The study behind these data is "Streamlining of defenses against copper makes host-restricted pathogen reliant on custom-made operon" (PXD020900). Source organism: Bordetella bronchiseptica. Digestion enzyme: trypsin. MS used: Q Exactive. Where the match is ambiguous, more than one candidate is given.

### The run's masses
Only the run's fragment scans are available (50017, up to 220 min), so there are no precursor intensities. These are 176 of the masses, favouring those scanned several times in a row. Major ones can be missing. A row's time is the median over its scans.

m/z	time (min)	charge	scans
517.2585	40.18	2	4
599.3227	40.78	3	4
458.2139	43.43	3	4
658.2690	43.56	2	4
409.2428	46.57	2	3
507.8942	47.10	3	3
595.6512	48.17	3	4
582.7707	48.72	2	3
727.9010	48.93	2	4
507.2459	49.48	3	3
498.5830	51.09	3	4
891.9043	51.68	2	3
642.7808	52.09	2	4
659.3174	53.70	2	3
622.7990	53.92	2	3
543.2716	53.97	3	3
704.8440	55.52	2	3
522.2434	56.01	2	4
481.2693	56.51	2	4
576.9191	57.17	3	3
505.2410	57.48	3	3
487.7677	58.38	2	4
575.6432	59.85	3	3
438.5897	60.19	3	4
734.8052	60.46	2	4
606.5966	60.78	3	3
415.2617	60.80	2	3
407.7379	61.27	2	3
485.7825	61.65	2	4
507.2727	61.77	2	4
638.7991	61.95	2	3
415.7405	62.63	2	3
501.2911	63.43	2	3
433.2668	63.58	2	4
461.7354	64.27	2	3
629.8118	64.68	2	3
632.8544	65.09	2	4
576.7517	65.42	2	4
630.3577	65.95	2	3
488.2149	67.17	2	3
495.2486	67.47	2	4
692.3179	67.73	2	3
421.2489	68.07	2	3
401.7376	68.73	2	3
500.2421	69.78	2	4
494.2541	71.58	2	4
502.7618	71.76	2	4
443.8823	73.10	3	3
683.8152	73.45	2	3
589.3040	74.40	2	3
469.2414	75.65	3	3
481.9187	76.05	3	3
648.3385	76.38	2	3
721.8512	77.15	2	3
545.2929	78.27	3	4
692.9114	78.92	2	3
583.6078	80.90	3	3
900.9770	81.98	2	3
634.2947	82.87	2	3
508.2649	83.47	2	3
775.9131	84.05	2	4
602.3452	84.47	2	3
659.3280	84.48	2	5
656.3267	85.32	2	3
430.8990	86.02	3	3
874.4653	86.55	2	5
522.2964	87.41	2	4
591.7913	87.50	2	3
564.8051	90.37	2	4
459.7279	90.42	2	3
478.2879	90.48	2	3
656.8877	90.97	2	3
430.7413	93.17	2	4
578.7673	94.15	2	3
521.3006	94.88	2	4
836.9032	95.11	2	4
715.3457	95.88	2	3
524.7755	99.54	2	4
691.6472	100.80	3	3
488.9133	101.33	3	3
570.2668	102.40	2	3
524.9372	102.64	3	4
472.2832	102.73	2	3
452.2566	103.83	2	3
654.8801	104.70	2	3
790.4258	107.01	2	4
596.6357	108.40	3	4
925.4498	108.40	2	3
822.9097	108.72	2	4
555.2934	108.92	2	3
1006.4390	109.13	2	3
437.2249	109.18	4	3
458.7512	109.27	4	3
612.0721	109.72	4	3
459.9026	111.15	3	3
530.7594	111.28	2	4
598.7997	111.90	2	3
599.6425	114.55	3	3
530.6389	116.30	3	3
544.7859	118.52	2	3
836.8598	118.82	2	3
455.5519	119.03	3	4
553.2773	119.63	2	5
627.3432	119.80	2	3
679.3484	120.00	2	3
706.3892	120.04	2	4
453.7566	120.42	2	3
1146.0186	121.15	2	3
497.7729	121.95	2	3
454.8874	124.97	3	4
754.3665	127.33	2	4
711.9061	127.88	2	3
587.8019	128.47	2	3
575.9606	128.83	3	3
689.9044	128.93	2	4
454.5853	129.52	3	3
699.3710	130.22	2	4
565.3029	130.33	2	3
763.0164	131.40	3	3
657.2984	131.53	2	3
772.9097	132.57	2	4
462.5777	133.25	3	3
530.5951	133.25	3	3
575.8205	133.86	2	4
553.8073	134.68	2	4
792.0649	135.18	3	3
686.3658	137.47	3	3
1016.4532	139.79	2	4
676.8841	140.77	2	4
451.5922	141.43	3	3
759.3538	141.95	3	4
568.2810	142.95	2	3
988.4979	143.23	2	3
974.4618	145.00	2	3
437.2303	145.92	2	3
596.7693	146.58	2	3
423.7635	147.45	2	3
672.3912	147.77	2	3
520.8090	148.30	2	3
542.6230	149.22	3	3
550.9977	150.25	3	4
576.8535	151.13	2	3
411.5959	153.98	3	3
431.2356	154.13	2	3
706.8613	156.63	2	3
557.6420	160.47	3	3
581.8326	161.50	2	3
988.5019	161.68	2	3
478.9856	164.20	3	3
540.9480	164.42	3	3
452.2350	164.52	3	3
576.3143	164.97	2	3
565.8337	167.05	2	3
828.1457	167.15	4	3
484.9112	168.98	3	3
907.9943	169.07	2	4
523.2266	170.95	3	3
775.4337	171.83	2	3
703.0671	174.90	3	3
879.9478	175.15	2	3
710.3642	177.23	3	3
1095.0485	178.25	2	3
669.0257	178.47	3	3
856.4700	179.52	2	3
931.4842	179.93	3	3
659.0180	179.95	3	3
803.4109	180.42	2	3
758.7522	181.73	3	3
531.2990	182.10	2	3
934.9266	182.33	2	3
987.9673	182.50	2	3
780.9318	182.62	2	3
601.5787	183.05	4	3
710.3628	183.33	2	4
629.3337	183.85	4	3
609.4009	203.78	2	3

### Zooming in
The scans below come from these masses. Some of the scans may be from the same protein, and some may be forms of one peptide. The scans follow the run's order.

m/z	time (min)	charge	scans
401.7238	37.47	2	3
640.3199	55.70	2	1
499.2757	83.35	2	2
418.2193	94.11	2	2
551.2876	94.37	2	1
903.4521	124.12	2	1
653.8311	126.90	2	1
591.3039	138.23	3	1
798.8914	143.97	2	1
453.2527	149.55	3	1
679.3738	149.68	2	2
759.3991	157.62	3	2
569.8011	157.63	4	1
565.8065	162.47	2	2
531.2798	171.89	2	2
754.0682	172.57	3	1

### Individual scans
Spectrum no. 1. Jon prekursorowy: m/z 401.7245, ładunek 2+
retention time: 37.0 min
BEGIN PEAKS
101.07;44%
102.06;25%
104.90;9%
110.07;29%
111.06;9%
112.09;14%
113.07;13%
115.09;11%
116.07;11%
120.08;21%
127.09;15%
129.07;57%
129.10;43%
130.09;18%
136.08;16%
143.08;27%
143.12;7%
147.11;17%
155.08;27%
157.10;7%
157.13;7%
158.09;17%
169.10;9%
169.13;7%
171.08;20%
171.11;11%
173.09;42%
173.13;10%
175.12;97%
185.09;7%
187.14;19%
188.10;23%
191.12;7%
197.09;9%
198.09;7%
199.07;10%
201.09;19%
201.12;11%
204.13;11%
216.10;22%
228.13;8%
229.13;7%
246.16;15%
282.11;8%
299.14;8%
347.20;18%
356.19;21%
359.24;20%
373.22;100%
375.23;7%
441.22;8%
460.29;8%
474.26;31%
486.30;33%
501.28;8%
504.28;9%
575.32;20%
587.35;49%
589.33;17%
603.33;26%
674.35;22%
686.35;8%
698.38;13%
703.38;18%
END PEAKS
Matched peaks: 101.07 -> a2; 102.06 -> imm. E; 111.06 -> b2-H2O; 112.09 -> imm. R-NH3; 129.07 -> b2; 158.09 -> y1-NH3; 175.12 -> y1; 228.13 -> b3; 504.28 -> y4; 575.32 -> y5
Likeliest peptide: AGVAVTER - toss-up, 40%; else NTTIPTR - long shot, 20%; else something else - toss-up, 40%
From: Dihydrolipoyl dehydrogenase (lpdA, A0A0H3LMF8), if the peptide is right

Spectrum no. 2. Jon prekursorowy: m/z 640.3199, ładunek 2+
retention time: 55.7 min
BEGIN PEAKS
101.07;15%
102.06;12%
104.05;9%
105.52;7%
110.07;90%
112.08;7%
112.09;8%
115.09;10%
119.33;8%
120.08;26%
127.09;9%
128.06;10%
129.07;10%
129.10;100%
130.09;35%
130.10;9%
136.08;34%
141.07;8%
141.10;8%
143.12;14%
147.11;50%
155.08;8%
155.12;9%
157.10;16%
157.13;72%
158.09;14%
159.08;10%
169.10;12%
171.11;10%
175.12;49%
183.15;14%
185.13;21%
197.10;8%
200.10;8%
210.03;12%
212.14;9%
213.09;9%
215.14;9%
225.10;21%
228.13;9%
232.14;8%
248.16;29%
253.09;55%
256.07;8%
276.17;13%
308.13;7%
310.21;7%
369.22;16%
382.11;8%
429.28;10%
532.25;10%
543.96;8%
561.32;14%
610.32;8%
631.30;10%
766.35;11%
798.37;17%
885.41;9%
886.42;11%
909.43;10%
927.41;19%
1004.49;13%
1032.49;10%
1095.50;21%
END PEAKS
Matched peaks: 102.06 -> imm. E; 112.09 -> imm. R-NH3; 120.08 -> imm. F; 129.10 -> y1-H2O; 130.09 -> y1-NH3; 147.11 -> y1; 157.13 -> a2; 185.13 -> b2; 248.16 -> y2; 631.30 -> prec-H2O(2+); 885.41 -> b9; 909.43 -> y8; 1004.49 -> a10; 1032.49 -> b10; 1095.50 -> y10
Likeliest peptide: AIAN[+0.9840]GRDEGFTK - toss-up, 50%; else something else - toss-up, 50%
From: Dihydrolipoyl dehydrogenase (lpdA, A0A0H3LMF8), if the peptide is right

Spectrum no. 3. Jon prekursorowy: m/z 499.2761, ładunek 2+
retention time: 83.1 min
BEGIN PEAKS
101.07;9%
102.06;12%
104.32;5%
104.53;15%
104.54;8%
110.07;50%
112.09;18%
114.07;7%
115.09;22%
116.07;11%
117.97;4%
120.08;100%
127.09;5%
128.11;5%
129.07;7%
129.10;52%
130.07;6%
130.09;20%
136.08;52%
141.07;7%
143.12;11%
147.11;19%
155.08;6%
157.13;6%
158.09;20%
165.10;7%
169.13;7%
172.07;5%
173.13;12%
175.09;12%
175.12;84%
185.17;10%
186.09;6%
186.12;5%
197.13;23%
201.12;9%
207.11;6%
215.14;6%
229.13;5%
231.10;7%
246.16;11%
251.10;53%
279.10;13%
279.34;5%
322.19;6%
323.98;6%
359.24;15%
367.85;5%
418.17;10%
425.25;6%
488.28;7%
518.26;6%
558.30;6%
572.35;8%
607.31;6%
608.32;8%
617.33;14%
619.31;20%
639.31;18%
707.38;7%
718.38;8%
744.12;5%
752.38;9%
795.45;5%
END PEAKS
Matched peaks: 101.07 -> imm. Q; 102.06 -> imm. E; 112.09 -> imm. R-NH3; 158.09 -> y1-NH3; 175.12 -> y1; 197.13 -> a2; 207.11 -> b2-H2O; 229.13 -> y2-NH3; 246.16 -> y2; 359.24 -> y3; 488.28 -> y4; 617.33 -> y5; 639.31 -> b5
Likeliest peptide: [-17.0265]-QLREEIAR - near certain, 99%
From: Acetyl-coenzyme A carboxylase carboxyl transferase subunit beta (accD, A0ABR4RJ60)

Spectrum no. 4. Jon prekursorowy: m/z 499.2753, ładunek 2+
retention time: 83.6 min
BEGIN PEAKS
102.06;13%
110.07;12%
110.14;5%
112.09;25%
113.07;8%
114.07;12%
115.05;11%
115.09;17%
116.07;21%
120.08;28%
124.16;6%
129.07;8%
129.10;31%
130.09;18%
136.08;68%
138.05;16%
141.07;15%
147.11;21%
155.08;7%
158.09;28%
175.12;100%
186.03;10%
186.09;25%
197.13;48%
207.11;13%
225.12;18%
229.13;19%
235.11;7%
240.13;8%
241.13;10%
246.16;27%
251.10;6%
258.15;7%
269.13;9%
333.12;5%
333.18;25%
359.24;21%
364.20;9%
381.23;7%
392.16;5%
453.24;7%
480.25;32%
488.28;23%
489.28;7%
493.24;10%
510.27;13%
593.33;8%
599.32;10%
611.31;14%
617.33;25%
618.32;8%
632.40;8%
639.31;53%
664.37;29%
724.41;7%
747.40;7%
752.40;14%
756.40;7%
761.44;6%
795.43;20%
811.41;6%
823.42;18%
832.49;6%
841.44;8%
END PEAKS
Same precursor as scan 3. The peaks in common include scan 3's b5, y1, y2, y3, y4 and y5.
Matched peaks: 102.06 -> imm. E; 112.09 -> imm. R-NH3; 158.09 -> y1-NH3; 175.12 -> y1; 197.13 -> a2; 207.11 -> b2-H2O; 225.12 -> b2; 229.13 -> y2-NH3; 246.16 -> y2; 359.24 -> y3; 364.20 -> b3-NH3; 381.23 -> b3; 488.28 -> y4; 493.24 -> b4-NH3; 510.27 -> b4; 599.32 -> y5-H2O; 611.31 -> a5; 617.33 -> y5; 639.31 -> b5; 752.40 -> b6; 756.40 -> y6-NH3; 795.43 -> a7; 823.42 -> b7
Likeliest peptide: [-17.0265]-QLREEIAR - near certain, 99%
From: Acetyl-coenzyme A carboxylase carboxyl transferase subunit beta (accD, A0ABR4RJ60)
Another precursor seems to contribute: GGAM[+15.9949]ALFGEK, charge 2, m/z 498.74; its peaks: 115.05 -> b2; 147.11 -> y1; 186.09 -> b3; 333.12 -> b4; 333.18 -> y3; 480.25 -> y4; 593.33 -> y5; 664.37 -> y6; 811.41 -> y7

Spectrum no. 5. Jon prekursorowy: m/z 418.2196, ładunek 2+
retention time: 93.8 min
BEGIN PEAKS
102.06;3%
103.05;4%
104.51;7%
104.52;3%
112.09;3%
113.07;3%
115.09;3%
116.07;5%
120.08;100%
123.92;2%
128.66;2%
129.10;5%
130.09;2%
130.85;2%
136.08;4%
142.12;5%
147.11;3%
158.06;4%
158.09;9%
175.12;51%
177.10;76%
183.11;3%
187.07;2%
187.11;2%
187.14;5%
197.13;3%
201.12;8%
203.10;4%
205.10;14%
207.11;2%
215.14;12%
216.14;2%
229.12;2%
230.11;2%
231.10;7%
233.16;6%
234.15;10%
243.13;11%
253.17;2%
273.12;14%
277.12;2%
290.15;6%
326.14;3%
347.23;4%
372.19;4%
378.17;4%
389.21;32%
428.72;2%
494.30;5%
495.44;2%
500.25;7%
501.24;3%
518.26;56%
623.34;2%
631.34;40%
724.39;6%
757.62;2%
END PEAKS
Matched peaks: 102.06 -> imm. E; 112.09 -> imm. R-NH3; 120.08 -> imm. F; 158.09 -> y1-NH3; 175.12 -> y1; 177.10 -> a2; 201.12 -> EV-CO internal; 205.10 -> b2; 215.14 -> IE-CO internal; 229.12 -> EV internal; 243.13 -> IE internal; 273.12 -> y2-NH3; 290.15 -> y2; 372.19 -> y3-NH3; 389.21 -> y3; 500.25 -> y4-H2O; 518.26 -> y4; 631.34 -> y5
Likeliest peptide: GFIEVDR - near certain, 99%
From: Dihydrolipoyl dehydrogenase (lpdA, A0A0H3LMF8)

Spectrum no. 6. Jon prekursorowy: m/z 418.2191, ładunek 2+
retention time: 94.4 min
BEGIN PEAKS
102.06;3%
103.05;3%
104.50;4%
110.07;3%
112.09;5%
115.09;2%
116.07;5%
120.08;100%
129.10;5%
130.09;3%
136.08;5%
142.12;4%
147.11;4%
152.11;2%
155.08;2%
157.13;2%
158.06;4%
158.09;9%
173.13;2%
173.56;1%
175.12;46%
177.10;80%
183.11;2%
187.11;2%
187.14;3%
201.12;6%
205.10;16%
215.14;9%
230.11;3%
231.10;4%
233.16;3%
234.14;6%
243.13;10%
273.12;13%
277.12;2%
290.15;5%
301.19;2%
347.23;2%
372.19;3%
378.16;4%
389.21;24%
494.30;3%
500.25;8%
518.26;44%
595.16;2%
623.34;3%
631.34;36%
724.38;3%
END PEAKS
Same precursor as scan 5. Recurring here: scan 5's b2, y1, y2, y3, y4 and y5.
Matched peaks: 102.06 -> imm. E; 112.09 -> imm. R-NH3; 120.08 -> imm. F; 158.09 -> y1-NH3; 175.12 -> y1; 177.10 -> a2; 205.10 -> b2; 215.14 -> IE-CO internal; 243.13 -> IE internal; 273.12 -> y2-NH3; 290.15 -> y2; 372.19 -> y3-NH3; 389.21 -> y3; 500.25 -> y4-H2O; 518.26 -> y4; 631.34 -> y5
Likeliest peptide: GFIEVDR - near certain, 99%
From: Dihydrolipoyl dehydrogenase (lpdA, A0A0H3LMF8)

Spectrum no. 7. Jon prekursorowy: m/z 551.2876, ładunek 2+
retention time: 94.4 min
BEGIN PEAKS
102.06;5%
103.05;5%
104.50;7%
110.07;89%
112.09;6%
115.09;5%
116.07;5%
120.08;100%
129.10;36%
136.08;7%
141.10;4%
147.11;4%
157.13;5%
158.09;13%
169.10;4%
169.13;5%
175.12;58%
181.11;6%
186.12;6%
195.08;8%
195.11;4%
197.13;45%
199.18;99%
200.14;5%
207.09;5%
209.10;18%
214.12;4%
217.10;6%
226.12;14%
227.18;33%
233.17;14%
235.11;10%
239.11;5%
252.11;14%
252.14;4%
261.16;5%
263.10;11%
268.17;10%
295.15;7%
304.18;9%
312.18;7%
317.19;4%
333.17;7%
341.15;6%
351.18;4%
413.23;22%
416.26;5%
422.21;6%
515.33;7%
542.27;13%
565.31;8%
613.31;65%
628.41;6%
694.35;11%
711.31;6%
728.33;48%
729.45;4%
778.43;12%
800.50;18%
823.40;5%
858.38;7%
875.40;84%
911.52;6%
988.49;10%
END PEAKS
Matched peaks: 102.06 -> imm. E; 110.07 -> imm. H; 112.09 -> imm. R-NH3; 120.08 -> imm. F; 158.09 -> y1-NH3; 175.12 -> y1; 199.18 -> a2; 227.18 -> b2; 233.17 -> LF-CO internal; 235.11 -> FD-CO internal; 239.11 -> TH internal; 261.16 -> LF internal; 263.10 -> FD internal; 295.15 -> y2-NH3; 312.18 -> y2; 413.23 -> y3; 542.27 -> y4; 613.31 -> y5; 711.31 -> y6-NH3; 728.33 -> y6; 858.38 -> y7-NH3; 875.40 -> y7; 988.49 -> y8
Likeliest peptide: LLFDAETHR - near certain, 99%
From: Dihydrolipoyl dehydrogenase (lpdA, A0A0H3LMF8)

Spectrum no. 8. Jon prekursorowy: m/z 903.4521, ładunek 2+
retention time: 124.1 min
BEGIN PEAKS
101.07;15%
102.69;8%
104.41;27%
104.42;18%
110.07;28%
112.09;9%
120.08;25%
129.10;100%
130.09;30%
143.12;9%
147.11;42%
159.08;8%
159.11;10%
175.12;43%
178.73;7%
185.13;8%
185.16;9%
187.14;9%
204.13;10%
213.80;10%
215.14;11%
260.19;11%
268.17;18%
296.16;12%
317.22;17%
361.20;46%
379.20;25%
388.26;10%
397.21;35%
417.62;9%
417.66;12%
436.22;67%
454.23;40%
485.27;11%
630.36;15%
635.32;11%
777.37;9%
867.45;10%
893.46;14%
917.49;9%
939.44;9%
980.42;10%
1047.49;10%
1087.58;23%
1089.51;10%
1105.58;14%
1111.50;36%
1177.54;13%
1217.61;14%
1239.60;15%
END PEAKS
Matched peaks: -
Likeliest peptide: no confident match

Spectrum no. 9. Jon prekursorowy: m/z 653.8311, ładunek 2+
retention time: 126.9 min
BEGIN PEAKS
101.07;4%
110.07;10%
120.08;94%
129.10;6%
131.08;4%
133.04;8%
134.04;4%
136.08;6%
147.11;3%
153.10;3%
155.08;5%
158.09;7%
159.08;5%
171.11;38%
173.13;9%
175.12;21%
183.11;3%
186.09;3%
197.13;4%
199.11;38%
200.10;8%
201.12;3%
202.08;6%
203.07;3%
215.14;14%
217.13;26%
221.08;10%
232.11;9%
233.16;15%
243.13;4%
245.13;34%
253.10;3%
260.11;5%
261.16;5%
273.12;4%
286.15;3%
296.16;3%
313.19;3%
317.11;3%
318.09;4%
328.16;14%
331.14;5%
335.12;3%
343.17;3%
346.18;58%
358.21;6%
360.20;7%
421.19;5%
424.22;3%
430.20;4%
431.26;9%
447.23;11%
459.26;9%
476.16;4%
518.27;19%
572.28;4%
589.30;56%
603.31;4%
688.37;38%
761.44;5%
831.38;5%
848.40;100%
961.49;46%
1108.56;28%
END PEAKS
Matched peaks: 120.08 -> imm. F; 131.08 -> AS-CO internal; 133.04 -> imm. C(cam); 158.09 -> y1-NH3; 159.08 -> AS internal; 171.11 -> a2; 175.12 -> y1; 186.09 -> GGA internal; 199.11 -> b2; 202.08 -> SGG internal; 217.13 -> PF-CO internal; 232.11 -> C[+57.0215]V-CO internal; 233.16 -> FI-CO internal; 245.13 -> PF internal; 260.11 -> C[+57.0215]V internal; 261.16 -> FI internal; 273.12 -> ASGG internal; 286.15 -> y3-NH3; 328.16 -> b3-H2O; 331.14 -> C[+57.0215]VA internal; 343.17 -> y4-NH3; 346.18 -> b3; 358.21 -> PFI internal; 360.20 -> y4; 421.19 -> FIC[+57.0215] internal; 430.20 -> y5-NH3; 431.26 -> a4; 447.23 -> y5; 459.26 -> b4; 518.27 -> y6; 572.28 -> y7-NH3; 589.30 -> y7; 603.31 -> y12(2+); 688.37 -> y8; 831.38 -> y9-NH3; 848.40 -> y9; 961.49 -> y10; 1108.56 -> y11
Likeliest peptide: TPFIC[+57.0215]VAASGGAR - near certain, 99%
From: Acetyl-coenzyme A carboxylase carboxyl transferase subunit beta (accD, A0ABR4RJ60)

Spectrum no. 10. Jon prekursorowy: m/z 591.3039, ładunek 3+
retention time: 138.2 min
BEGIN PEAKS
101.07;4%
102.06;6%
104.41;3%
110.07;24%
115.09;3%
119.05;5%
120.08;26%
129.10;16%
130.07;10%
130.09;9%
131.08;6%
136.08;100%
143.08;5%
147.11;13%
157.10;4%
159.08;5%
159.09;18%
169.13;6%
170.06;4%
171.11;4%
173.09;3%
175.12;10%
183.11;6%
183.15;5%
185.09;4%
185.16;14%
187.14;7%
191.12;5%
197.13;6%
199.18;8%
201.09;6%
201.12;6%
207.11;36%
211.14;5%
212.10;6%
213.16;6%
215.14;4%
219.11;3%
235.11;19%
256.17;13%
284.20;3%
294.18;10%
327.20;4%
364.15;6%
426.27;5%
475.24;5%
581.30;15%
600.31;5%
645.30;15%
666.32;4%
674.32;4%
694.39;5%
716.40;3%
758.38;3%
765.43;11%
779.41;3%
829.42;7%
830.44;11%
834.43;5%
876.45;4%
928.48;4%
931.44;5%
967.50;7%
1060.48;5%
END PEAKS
Matched peaks: 102.06 -> imm. E; 110.07 -> imm. H; 120.08 -> imm. F; 129.10 -> y1-H2O; 130.09 -> y1-NH3; 136.08 -> imm. Y; 147.11 -> y1; 157.10 -> VG internal; 173.09 -> AT internal; 187.14 -> TL-CO internal; 197.13 -> y3(2+); 201.09 -> AE internal; 207.11 -> a2; 212.10 -> GGP internal; 215.14 -> TL internal; 235.11 -> b2; 294.18 -> y2; 364.15 -> b3; 716.40 -> y6; 830.44 -> y8; 967.50 -> y9
Likeliest peptide: YAEVGATLHGGPPEVFK - near certain, 99%
From: Tripartite tricarboxylate transporter family receptor (L490_3977, A0ABR4RAL2)

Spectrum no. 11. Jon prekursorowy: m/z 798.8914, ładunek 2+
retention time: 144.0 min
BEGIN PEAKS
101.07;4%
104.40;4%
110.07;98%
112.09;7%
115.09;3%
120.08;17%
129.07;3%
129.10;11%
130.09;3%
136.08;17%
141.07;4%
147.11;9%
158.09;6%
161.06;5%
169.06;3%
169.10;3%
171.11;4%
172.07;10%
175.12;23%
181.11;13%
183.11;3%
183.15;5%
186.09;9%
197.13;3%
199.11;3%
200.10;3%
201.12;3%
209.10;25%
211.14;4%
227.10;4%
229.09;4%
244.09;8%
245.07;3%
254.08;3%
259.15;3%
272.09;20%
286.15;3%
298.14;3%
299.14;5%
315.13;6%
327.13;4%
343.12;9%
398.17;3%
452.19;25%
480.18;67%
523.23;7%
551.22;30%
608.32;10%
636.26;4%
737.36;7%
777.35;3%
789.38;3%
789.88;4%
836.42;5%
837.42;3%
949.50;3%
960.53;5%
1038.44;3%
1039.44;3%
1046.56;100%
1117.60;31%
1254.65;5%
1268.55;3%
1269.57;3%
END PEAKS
Matched peaks: -
Likeliest peptide: unassigned

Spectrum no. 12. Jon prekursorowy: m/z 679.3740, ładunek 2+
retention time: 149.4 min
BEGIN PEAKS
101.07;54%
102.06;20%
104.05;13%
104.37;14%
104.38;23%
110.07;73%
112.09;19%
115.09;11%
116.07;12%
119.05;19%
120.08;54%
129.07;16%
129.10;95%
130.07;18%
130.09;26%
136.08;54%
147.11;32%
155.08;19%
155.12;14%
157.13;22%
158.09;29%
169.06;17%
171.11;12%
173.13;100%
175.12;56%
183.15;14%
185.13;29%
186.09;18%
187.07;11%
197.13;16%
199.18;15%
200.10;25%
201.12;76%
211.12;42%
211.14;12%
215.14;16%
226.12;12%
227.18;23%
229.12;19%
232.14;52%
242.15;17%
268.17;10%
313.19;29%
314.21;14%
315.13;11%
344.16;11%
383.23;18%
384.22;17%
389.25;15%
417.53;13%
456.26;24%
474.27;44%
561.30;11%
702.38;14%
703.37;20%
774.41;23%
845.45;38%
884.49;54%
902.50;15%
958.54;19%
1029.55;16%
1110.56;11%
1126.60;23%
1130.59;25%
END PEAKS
Matched peaks: 102.06 -> imm. E; 112.09 -> imm. R-NH3; 158.09 -> y1-NH3; 175.12 -> y1; 211.12 -> b2-NH3; 232.14 -> y2; 314.21 -> SLL internal; 344.16 -> y3-NH3; 456.26 -> b4; 474.27 -> y4; 702.38 -> y6; 884.49 -> b8; 902.50 -> y8; 1126.60 -> b10
Likeliest peptide: ARIDSLLDIEGR - near certain, 99%
From: Acetyl-coenzyme A carboxylase carboxyl transferase subunit beta (accD, A0ABR4RJ60)

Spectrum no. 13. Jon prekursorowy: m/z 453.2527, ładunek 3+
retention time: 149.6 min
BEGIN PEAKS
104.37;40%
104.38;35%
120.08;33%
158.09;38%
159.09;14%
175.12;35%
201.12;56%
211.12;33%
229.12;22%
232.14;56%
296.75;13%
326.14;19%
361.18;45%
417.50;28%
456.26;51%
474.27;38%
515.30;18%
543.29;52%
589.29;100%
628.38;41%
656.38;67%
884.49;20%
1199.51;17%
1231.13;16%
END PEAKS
Same neutral mass as scan 12, at another charge and at about the same time. Shared peaks include scan 12's b4, b8, y1, y2 and y4.
Matched peaks: 158.09 -> y1-NH3; 175.12 -> y1; 201.12 -> SL internal; 211.12 -> b2-NH3; 229.12 -> ID internal; 232.14 -> y2; 361.18 -> y3; 456.26 -> b4; 474.27 -> y4; 515.30 -> a5; 543.29 -> b5; 589.29 -> y5; 628.38 -> a6; 656.38 -> b6; 884.49 -> b8
Likeliest peptide: ARIDSLLDIEGR - near certain, 99%
From: Acetyl-coenzyme A carboxylase carboxyl transferase subunit beta (accD, A0ABR4RJ60)

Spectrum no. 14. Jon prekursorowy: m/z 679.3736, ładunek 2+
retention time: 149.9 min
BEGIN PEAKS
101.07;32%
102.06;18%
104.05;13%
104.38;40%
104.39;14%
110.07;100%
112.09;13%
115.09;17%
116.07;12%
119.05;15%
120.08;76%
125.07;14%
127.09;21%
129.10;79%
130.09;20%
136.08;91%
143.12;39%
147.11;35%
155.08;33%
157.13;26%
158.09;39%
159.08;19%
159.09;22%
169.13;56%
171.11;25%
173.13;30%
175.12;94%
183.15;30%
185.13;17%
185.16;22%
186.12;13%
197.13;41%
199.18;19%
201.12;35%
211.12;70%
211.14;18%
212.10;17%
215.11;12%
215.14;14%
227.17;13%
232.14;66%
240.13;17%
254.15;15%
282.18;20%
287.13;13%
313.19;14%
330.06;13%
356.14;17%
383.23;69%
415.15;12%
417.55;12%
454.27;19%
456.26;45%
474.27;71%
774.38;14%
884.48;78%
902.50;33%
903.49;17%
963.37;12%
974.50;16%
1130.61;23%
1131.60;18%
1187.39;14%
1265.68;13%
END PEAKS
Same precursor as scan 12. Recurring here: that scan's b4, b8, y1, y2, y4 and y8.
Matched peaks: 102.06 -> imm. E; 112.09 -> imm. R-NH3; 158.09 -> y1-NH3; 175.12 -> y1; 211.12 -> b2-NH3; 215.11 -> y2-NH3; 232.14 -> y2; 456.26 -> b4; 474.27 -> y4; 884.48 -> b8; 902.50 -> y8; 1130.61 -> y10
Likeliest peptide: ARIDSLLDIEGR - very likely, 90%
From: Acetyl-coenzyme A carboxylase carboxyl transferase subunit beta (accD, A0ABR4RJ60)

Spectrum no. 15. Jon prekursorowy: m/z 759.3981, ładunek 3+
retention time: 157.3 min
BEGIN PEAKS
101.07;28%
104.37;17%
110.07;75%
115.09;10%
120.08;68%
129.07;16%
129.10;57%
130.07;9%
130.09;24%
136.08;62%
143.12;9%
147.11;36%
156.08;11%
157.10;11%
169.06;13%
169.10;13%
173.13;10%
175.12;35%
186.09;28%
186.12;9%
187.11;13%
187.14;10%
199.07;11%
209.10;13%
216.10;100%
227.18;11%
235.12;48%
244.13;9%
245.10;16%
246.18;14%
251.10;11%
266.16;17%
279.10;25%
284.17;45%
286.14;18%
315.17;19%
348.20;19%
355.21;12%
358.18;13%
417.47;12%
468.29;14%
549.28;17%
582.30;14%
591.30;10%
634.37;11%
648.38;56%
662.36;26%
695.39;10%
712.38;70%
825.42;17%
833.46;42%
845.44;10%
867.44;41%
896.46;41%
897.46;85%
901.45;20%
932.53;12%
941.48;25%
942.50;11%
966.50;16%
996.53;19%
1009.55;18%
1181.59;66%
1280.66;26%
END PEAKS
Matched peaks: 101.07 -> imm. Q; 110.07 -> imm. H; 129.10 -> y1-H2O; 130.09 -> y1-NH3; 136.08 -> imm. Y; 147.11 -> y1; 157.10 -> VG internal; 186.09 -> GQ internal; 199.07 -> b2-NH3; 209.10 -> AH internal; 216.10 -> b2; 235.12 -> PH internal; 245.10 -> PM[+15.9949] internal; 266.16 -> y2-H2O; 284.17 -> y2; 286.14 -> IGD internal; 315.17 -> b3; 348.20 -> PHI internal; 355.21 -> y3; 358.18 -> PM[+15.9949]L internal; 468.29 -> y4; 549.28 -> b5; 582.30 -> b11-H2O(2+); 591.30 -> b11(2+); 634.37 -> a6; 648.38 -> y6-CH4SO; 662.36 -> b6; 695.39 -> PHIYAI internal; 712.38 -> y6; 825.42 -> b7; 896.46 -> b8; 897.46 -> y8; 932.53 -> y9-CH4SO; 996.53 -> y9; 1009.55 -> b9; 1181.59 -> b11; 1280.66 -> b12
Likeliest peptide: TNVPHIYAIGDVVGQPM[+15.9949]LAHK - near certain, 99%
From: Dihydrolipoyl dehydrogenase (lpdA, A0A0H3LMF8)

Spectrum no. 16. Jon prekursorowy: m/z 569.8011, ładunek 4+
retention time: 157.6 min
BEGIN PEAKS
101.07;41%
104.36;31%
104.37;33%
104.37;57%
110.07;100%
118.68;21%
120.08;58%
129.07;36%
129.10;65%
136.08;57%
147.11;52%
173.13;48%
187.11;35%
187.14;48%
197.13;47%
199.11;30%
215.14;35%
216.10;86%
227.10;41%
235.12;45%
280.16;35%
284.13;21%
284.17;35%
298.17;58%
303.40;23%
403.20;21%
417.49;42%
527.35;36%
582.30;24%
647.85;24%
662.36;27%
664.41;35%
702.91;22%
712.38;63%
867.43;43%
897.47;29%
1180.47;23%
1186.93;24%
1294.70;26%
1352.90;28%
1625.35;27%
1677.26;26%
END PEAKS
The same neutral mass as scan 15, in a different charge state and at about the same time. Recurring here: that scan's b2, b6, y1, y2, y6 and y8.
Matched peaks: 101.07 -> imm. Q; 110.07 -> imm. H; 129.10 -> y1-H2O; 136.08 -> imm. Y; 147.11 -> y1; 216.10 -> b2; 284.17 -> y2; 582.30 -> b11-H2O(2+); 662.36 -> b6; 712.38 -> y6; 897.47 -> y8
Likeliest peptide: TNVPHIYAIGDVVGQPM[+15.9949]LAHK - very likely, 90%
From: Dihydrolipoyl dehydrogenase (lpdA, A0A0H3LMF8)

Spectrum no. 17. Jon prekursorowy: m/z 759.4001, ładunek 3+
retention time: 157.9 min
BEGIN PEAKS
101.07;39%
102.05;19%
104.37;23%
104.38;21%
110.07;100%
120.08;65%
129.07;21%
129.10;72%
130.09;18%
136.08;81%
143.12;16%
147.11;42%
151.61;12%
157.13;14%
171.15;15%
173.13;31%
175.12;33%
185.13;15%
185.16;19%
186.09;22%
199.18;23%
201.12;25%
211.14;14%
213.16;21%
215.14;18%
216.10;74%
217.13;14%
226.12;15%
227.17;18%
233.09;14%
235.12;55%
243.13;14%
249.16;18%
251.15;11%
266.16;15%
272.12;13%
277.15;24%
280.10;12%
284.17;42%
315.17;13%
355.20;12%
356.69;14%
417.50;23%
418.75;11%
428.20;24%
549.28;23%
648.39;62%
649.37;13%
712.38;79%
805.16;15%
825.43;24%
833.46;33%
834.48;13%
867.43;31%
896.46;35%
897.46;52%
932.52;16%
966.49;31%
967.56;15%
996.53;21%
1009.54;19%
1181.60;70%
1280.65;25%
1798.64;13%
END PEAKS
The same neutral mass as scan 16, at another charge and at about the same time. Shared peaks include that scan's b2, y1, y2, y6 and y8.
Matched peaks: 101.07 -> imm. Q; 110.07 -> imm. H; 129.10 -> y1-H2O; 130.09 -> y1-NH3; 136.08 -> imm. Y; 147.11 -> y1; 157.13 -> AI-CO internal; 185.13 -> AI internal; 186.09 -> GQ internal; 216.10 -> b2; 226.12 -> QP internal; 235.12 -> PH internal; 249.16 -> IY-CO internal; 251.15 -> HI internal; 266.16 -> y2-H2O; 272.12 -> GDV internal; 277.15 -> IY internal; 284.17 -> y2; 315.17 -> b3; 355.20 -> y3; 356.69 -> y6(2+); 549.28 -> b5; 712.38 -> y6; 825.43 -> b7; 833.46 -> y8-CH4SO; 896.46 -> b8; 897.46 -> y8; 932.52 -> y9-CH4SO; 996.53 -> y9; 1009.54 -> b9; 1181.60 -> b11; 1280.65 -> b12
Likeliest peptide: TNVPHIYAIGDVVGQPM[+15.9949]LAHK - near certain, 99%
From: Dihydrolipoyl dehydrogenase (lpdA, A0A0H3LMF8)

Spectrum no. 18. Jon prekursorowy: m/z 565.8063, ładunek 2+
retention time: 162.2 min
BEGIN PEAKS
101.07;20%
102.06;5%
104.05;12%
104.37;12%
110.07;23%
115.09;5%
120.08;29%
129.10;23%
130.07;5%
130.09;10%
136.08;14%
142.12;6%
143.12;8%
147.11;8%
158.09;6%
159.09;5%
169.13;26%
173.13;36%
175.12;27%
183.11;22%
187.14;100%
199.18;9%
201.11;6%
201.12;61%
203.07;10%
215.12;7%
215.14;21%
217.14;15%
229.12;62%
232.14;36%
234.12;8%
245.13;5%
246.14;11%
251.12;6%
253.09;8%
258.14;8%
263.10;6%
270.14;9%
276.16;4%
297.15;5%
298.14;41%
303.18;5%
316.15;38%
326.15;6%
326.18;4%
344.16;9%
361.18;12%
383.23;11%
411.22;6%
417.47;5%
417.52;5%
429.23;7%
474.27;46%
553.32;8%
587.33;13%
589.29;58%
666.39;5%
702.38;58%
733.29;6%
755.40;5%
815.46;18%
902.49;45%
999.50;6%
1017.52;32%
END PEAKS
Against scan 14, the neutral mass is about 227.13 Da lighter. The peaks in common include that scan's y1, y2, y4 and y8. Moved by the same mass: that scan's b4 to 229.12 (b2 here).
Matched peaks: 102.06 -> imm. E; 158.09 -> y1-NH3; 175.12 -> y1; 201.12 -> a2; 203.07 -> DS internal; 215.12 -> y2-NH3; 229.12 -> b2; 232.14 -> y2; 298.14 -> b3-H2O; 316.15 -> b3; 344.16 -> y3-NH3; 361.18 -> y3; 411.22 -> b4-H2O; 429.23 -> b4; 474.27 -> y4; 589.29 -> y5; 702.38 -> y6; 815.46 -> y7; 902.49 -> y8; 999.50 -> y9-H2O; 1017.52 -> y9
Likeliest peptide: IDSLLDIEGR - near certain, 99%
From: Acetyl-coenzyme A carboxylase carboxyl transferase subunit beta (accD, A0ABR4RJ60)

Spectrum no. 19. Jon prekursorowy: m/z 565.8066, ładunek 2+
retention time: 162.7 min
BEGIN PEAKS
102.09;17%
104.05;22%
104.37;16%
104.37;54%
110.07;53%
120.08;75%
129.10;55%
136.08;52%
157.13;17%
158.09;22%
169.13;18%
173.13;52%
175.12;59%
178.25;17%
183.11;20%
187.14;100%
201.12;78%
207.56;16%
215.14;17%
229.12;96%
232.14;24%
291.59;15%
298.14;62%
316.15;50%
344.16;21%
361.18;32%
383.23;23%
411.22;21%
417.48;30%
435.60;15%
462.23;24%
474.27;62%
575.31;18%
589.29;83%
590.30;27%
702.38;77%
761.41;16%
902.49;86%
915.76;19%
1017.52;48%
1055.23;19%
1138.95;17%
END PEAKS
The same precursor as scan 18. Shared peaks include scan 18's y1, y2, y3, y4, y5, y6, y8 and y9.
Matched peaks: 158.09 -> y1-NH3; 175.12 -> y1; 201.12 -> a2; 229.12 -> b2; 232.14 -> y2; 298.14 -> b3-H2O; 316.15 -> b3; 344.16 -> y3-NH3; 361.18 -> y3; 411.22 -> b4-H2O; 474.27 -> y4; 589.29 -> y5; 702.38 -> y6; 902.49 -> y8; 1017.52 -> y9
Likeliest peptide: IDSLLDIEGR - near certain, 99%
From: Acetyl-coenzyme A carboxylase carboxyl transferase subunit beta (accD, A0ABR4RJ60)

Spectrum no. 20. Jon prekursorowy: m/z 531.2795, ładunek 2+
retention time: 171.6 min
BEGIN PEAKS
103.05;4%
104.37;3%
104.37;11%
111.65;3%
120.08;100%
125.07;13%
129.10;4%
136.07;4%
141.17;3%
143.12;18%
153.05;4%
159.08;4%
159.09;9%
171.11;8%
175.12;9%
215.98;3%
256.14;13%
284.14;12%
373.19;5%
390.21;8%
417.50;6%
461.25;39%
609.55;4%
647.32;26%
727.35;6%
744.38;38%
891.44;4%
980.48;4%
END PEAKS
Matched peaks: 120.08 -> imm. F; 143.12 -> a2; 159.08 -> AS internal; 159.09 -> imm. W; 171.11 -> b2; 175.12 -> y1; 256.14 -> PW-CO internal; 284.14 -> PW internal; 390.21 -> y4; 461.25 -> y5; 647.32 -> y6; 727.35 -> y7-NH3; 744.38 -> y7; 891.44 -> y8
Likeliest peptide: GLFPWAASGR - near certain, 99%
From: Dihydrolipoyl dehydrogenase (lpdA, A0A0H3LMF8)

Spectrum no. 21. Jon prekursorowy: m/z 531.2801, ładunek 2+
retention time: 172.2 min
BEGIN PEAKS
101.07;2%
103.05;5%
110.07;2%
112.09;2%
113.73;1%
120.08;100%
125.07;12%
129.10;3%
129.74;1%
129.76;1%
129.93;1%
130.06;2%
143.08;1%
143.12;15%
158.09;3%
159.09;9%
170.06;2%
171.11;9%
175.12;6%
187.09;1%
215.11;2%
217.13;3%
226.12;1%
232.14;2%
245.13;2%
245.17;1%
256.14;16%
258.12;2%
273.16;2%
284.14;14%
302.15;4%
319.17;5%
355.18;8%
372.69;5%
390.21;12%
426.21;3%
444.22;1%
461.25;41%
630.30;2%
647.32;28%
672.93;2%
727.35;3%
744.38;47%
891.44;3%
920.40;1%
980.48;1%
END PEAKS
The same precursor as scan 20. Recurring here: that scan's b2, y1, y4, y5, y6, y7 and y8.
Matched peaks: 112.09 -> imm. R-NH3; 120.08 -> imm. F; 143.08 -> AA internal; 143.12 -> a2; 158.09 -> y1-NH3; 159.09 -> imm. W; 171.11 -> b2; 175.12 -> y1; 215.11 -> y2-NH3; 217.13 -> FP-CO internal; 232.14 -> y2; 245.13 -> FP internal; 256.14 -> PW-CO internal; 258.12 -> WA internal; 284.14 -> PW internal; 302.15 -> y3-NH3; 319.17 -> y3; 355.18 -> PWA internal; 372.69 -> y7(2+); 390.21 -> y4; 426.21 -> PWAA internal; 444.22 -> y5-NH3; 461.25 -> y5; 630.30 -> y6-NH3; 647.32 -> y6; 727.35 -> y7-NH3; 744.38 -> y7; 891.44 -> y8
Likeliest peptide: GLFPWAASGR - near certain, 99%
From: Dihydrolipoyl dehydrogenase (lpdA, A0A0H3LMF8)

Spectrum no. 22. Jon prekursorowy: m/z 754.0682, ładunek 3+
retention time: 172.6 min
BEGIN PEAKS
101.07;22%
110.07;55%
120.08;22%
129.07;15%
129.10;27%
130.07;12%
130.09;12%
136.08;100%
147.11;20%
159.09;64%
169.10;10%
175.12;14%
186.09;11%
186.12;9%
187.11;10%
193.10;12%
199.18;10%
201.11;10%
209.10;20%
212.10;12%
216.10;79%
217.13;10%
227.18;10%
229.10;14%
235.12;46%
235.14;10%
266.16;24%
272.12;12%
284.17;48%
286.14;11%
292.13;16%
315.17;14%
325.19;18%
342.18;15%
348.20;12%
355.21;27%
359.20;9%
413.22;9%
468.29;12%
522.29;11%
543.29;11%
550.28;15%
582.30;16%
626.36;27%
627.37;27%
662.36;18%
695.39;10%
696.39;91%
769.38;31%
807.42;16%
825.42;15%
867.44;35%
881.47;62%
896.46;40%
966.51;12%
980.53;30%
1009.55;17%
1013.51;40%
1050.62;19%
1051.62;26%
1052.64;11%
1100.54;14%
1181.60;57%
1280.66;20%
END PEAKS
Relative to scan 15, the neutral mass is about 15.99 Da lighter. The peaks in common include scan 15's b8, b9, b11, b12, y1, y2, y3 and y4. Shifted by that mass: that scan's y6 to 696.39, y8 to 881.47, y9 to 980.53.
Matched peaks: 101.07 -> imm. Q; 110.07 -> imm. H; 129.10 -> y1-H2O; 130.09 -> y1-NH3; 136.08 -> imm. Y; 147.11 -> y1; 186.09 -> GQ internal; 201.11 -> PM-CO internal; 209.10 -> AH internal; 216.10 -> b2; 229.10 -> PM internal; 235.12 -> PH internal; 266.16 -> y2-H2O; 272.12 -> GDV internal; 284.17 -> y2; 286.14 -> IGD internal; 315.17 -> b3; 342.18 -> PML internal; 348.20 -> PHI internal; 355.21 -> y3; 413.22 -> b7(2+); 468.29 -> y4; 550.28 -> PMLAH internal; 582.30 -> y5-NH3; 662.36 -> b6; 695.39 -> PHIYAI internal; 696.39 -> y6; 825.42 -> b7; 881.47 -> y8; 896.46 -> b8; 980.53 -> y9; 1009.55 -> b9; 1181.60 -> b11; 1280.66 -> b12
Likeliest peptide: TNVPHIYAIGDVVGQPMLAHK - near certain, 99%
From: Dihydrolipoyl dehydrogenase (lpdA, A0A0H3LMF8)
Another precursor seems to contribute: GYWSPFPESPSPR, charge 2, m/z 753.85; its peaks: 175.12 -> y1; 359.20 -> y3; 543.29 -> y5; 769.38 -> y7; 1013.51 -> y9; 1100.54 -> y10

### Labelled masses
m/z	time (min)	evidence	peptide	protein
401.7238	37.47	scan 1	AGVAVTER (only a guess)	lpdA, if the peptide is right
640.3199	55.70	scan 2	AIAN[+0.9840]GRDEGFTK (uncertain)	lpdA, if the peptide is right
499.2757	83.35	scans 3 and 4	[-17.0265]-QLREEIAR	accD
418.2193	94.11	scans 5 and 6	GFIEVDR	lpdA
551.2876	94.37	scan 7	LLFDAETHR	lpdA
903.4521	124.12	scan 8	unlabelled	-
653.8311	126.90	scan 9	TPFIC[+57.0215]VAASGGAR	accD
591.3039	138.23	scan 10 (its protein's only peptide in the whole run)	YAEVGATLHGGPPEVFK	Tripartite tricarboxylate transporter family receptor (A0ABR4RAL2) (rests on one peptide)
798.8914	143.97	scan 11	unlabelled	-
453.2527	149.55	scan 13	ARIDSLLDIEGR	accD
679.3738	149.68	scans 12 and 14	ARIDSLLDIEGR	accD
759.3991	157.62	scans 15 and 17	TNVPHIYAIGDVVGQPM[+15.9949]LAHK	lpdA
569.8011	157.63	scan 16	TNVPHIYAIGDVVGQPM[+15.9949]LAHK	lpdA
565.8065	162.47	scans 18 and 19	IDSLLDIEGR	accD
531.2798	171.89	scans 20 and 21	GLFPWAASGR	lpdA
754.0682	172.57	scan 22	TNVPHIYAIGDVVGQPMLAHK	lpdA

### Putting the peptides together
- Scans 3, 4, 9, 12, 13, 14, 18 and 19: 4 peptides of Acetyl-coenzyme A carboxylase carboxyl transferase subunit beta (accD, A0ABR4RJ60). These scans cover residues 63-74, 158-170 and 269-276 of its 292 residues.
- Scans 5, 6, 7, 15, 16, 17, 20, 21 and 22: 4 peptides of Dihydrolipoyl dehydrogenase (lpdA, A0A0H3LMF8). These scans cover residues 412-418, 422-442, 496-505 and 518-526 of its 591 residues. Scans 1 and 2 may belong here too.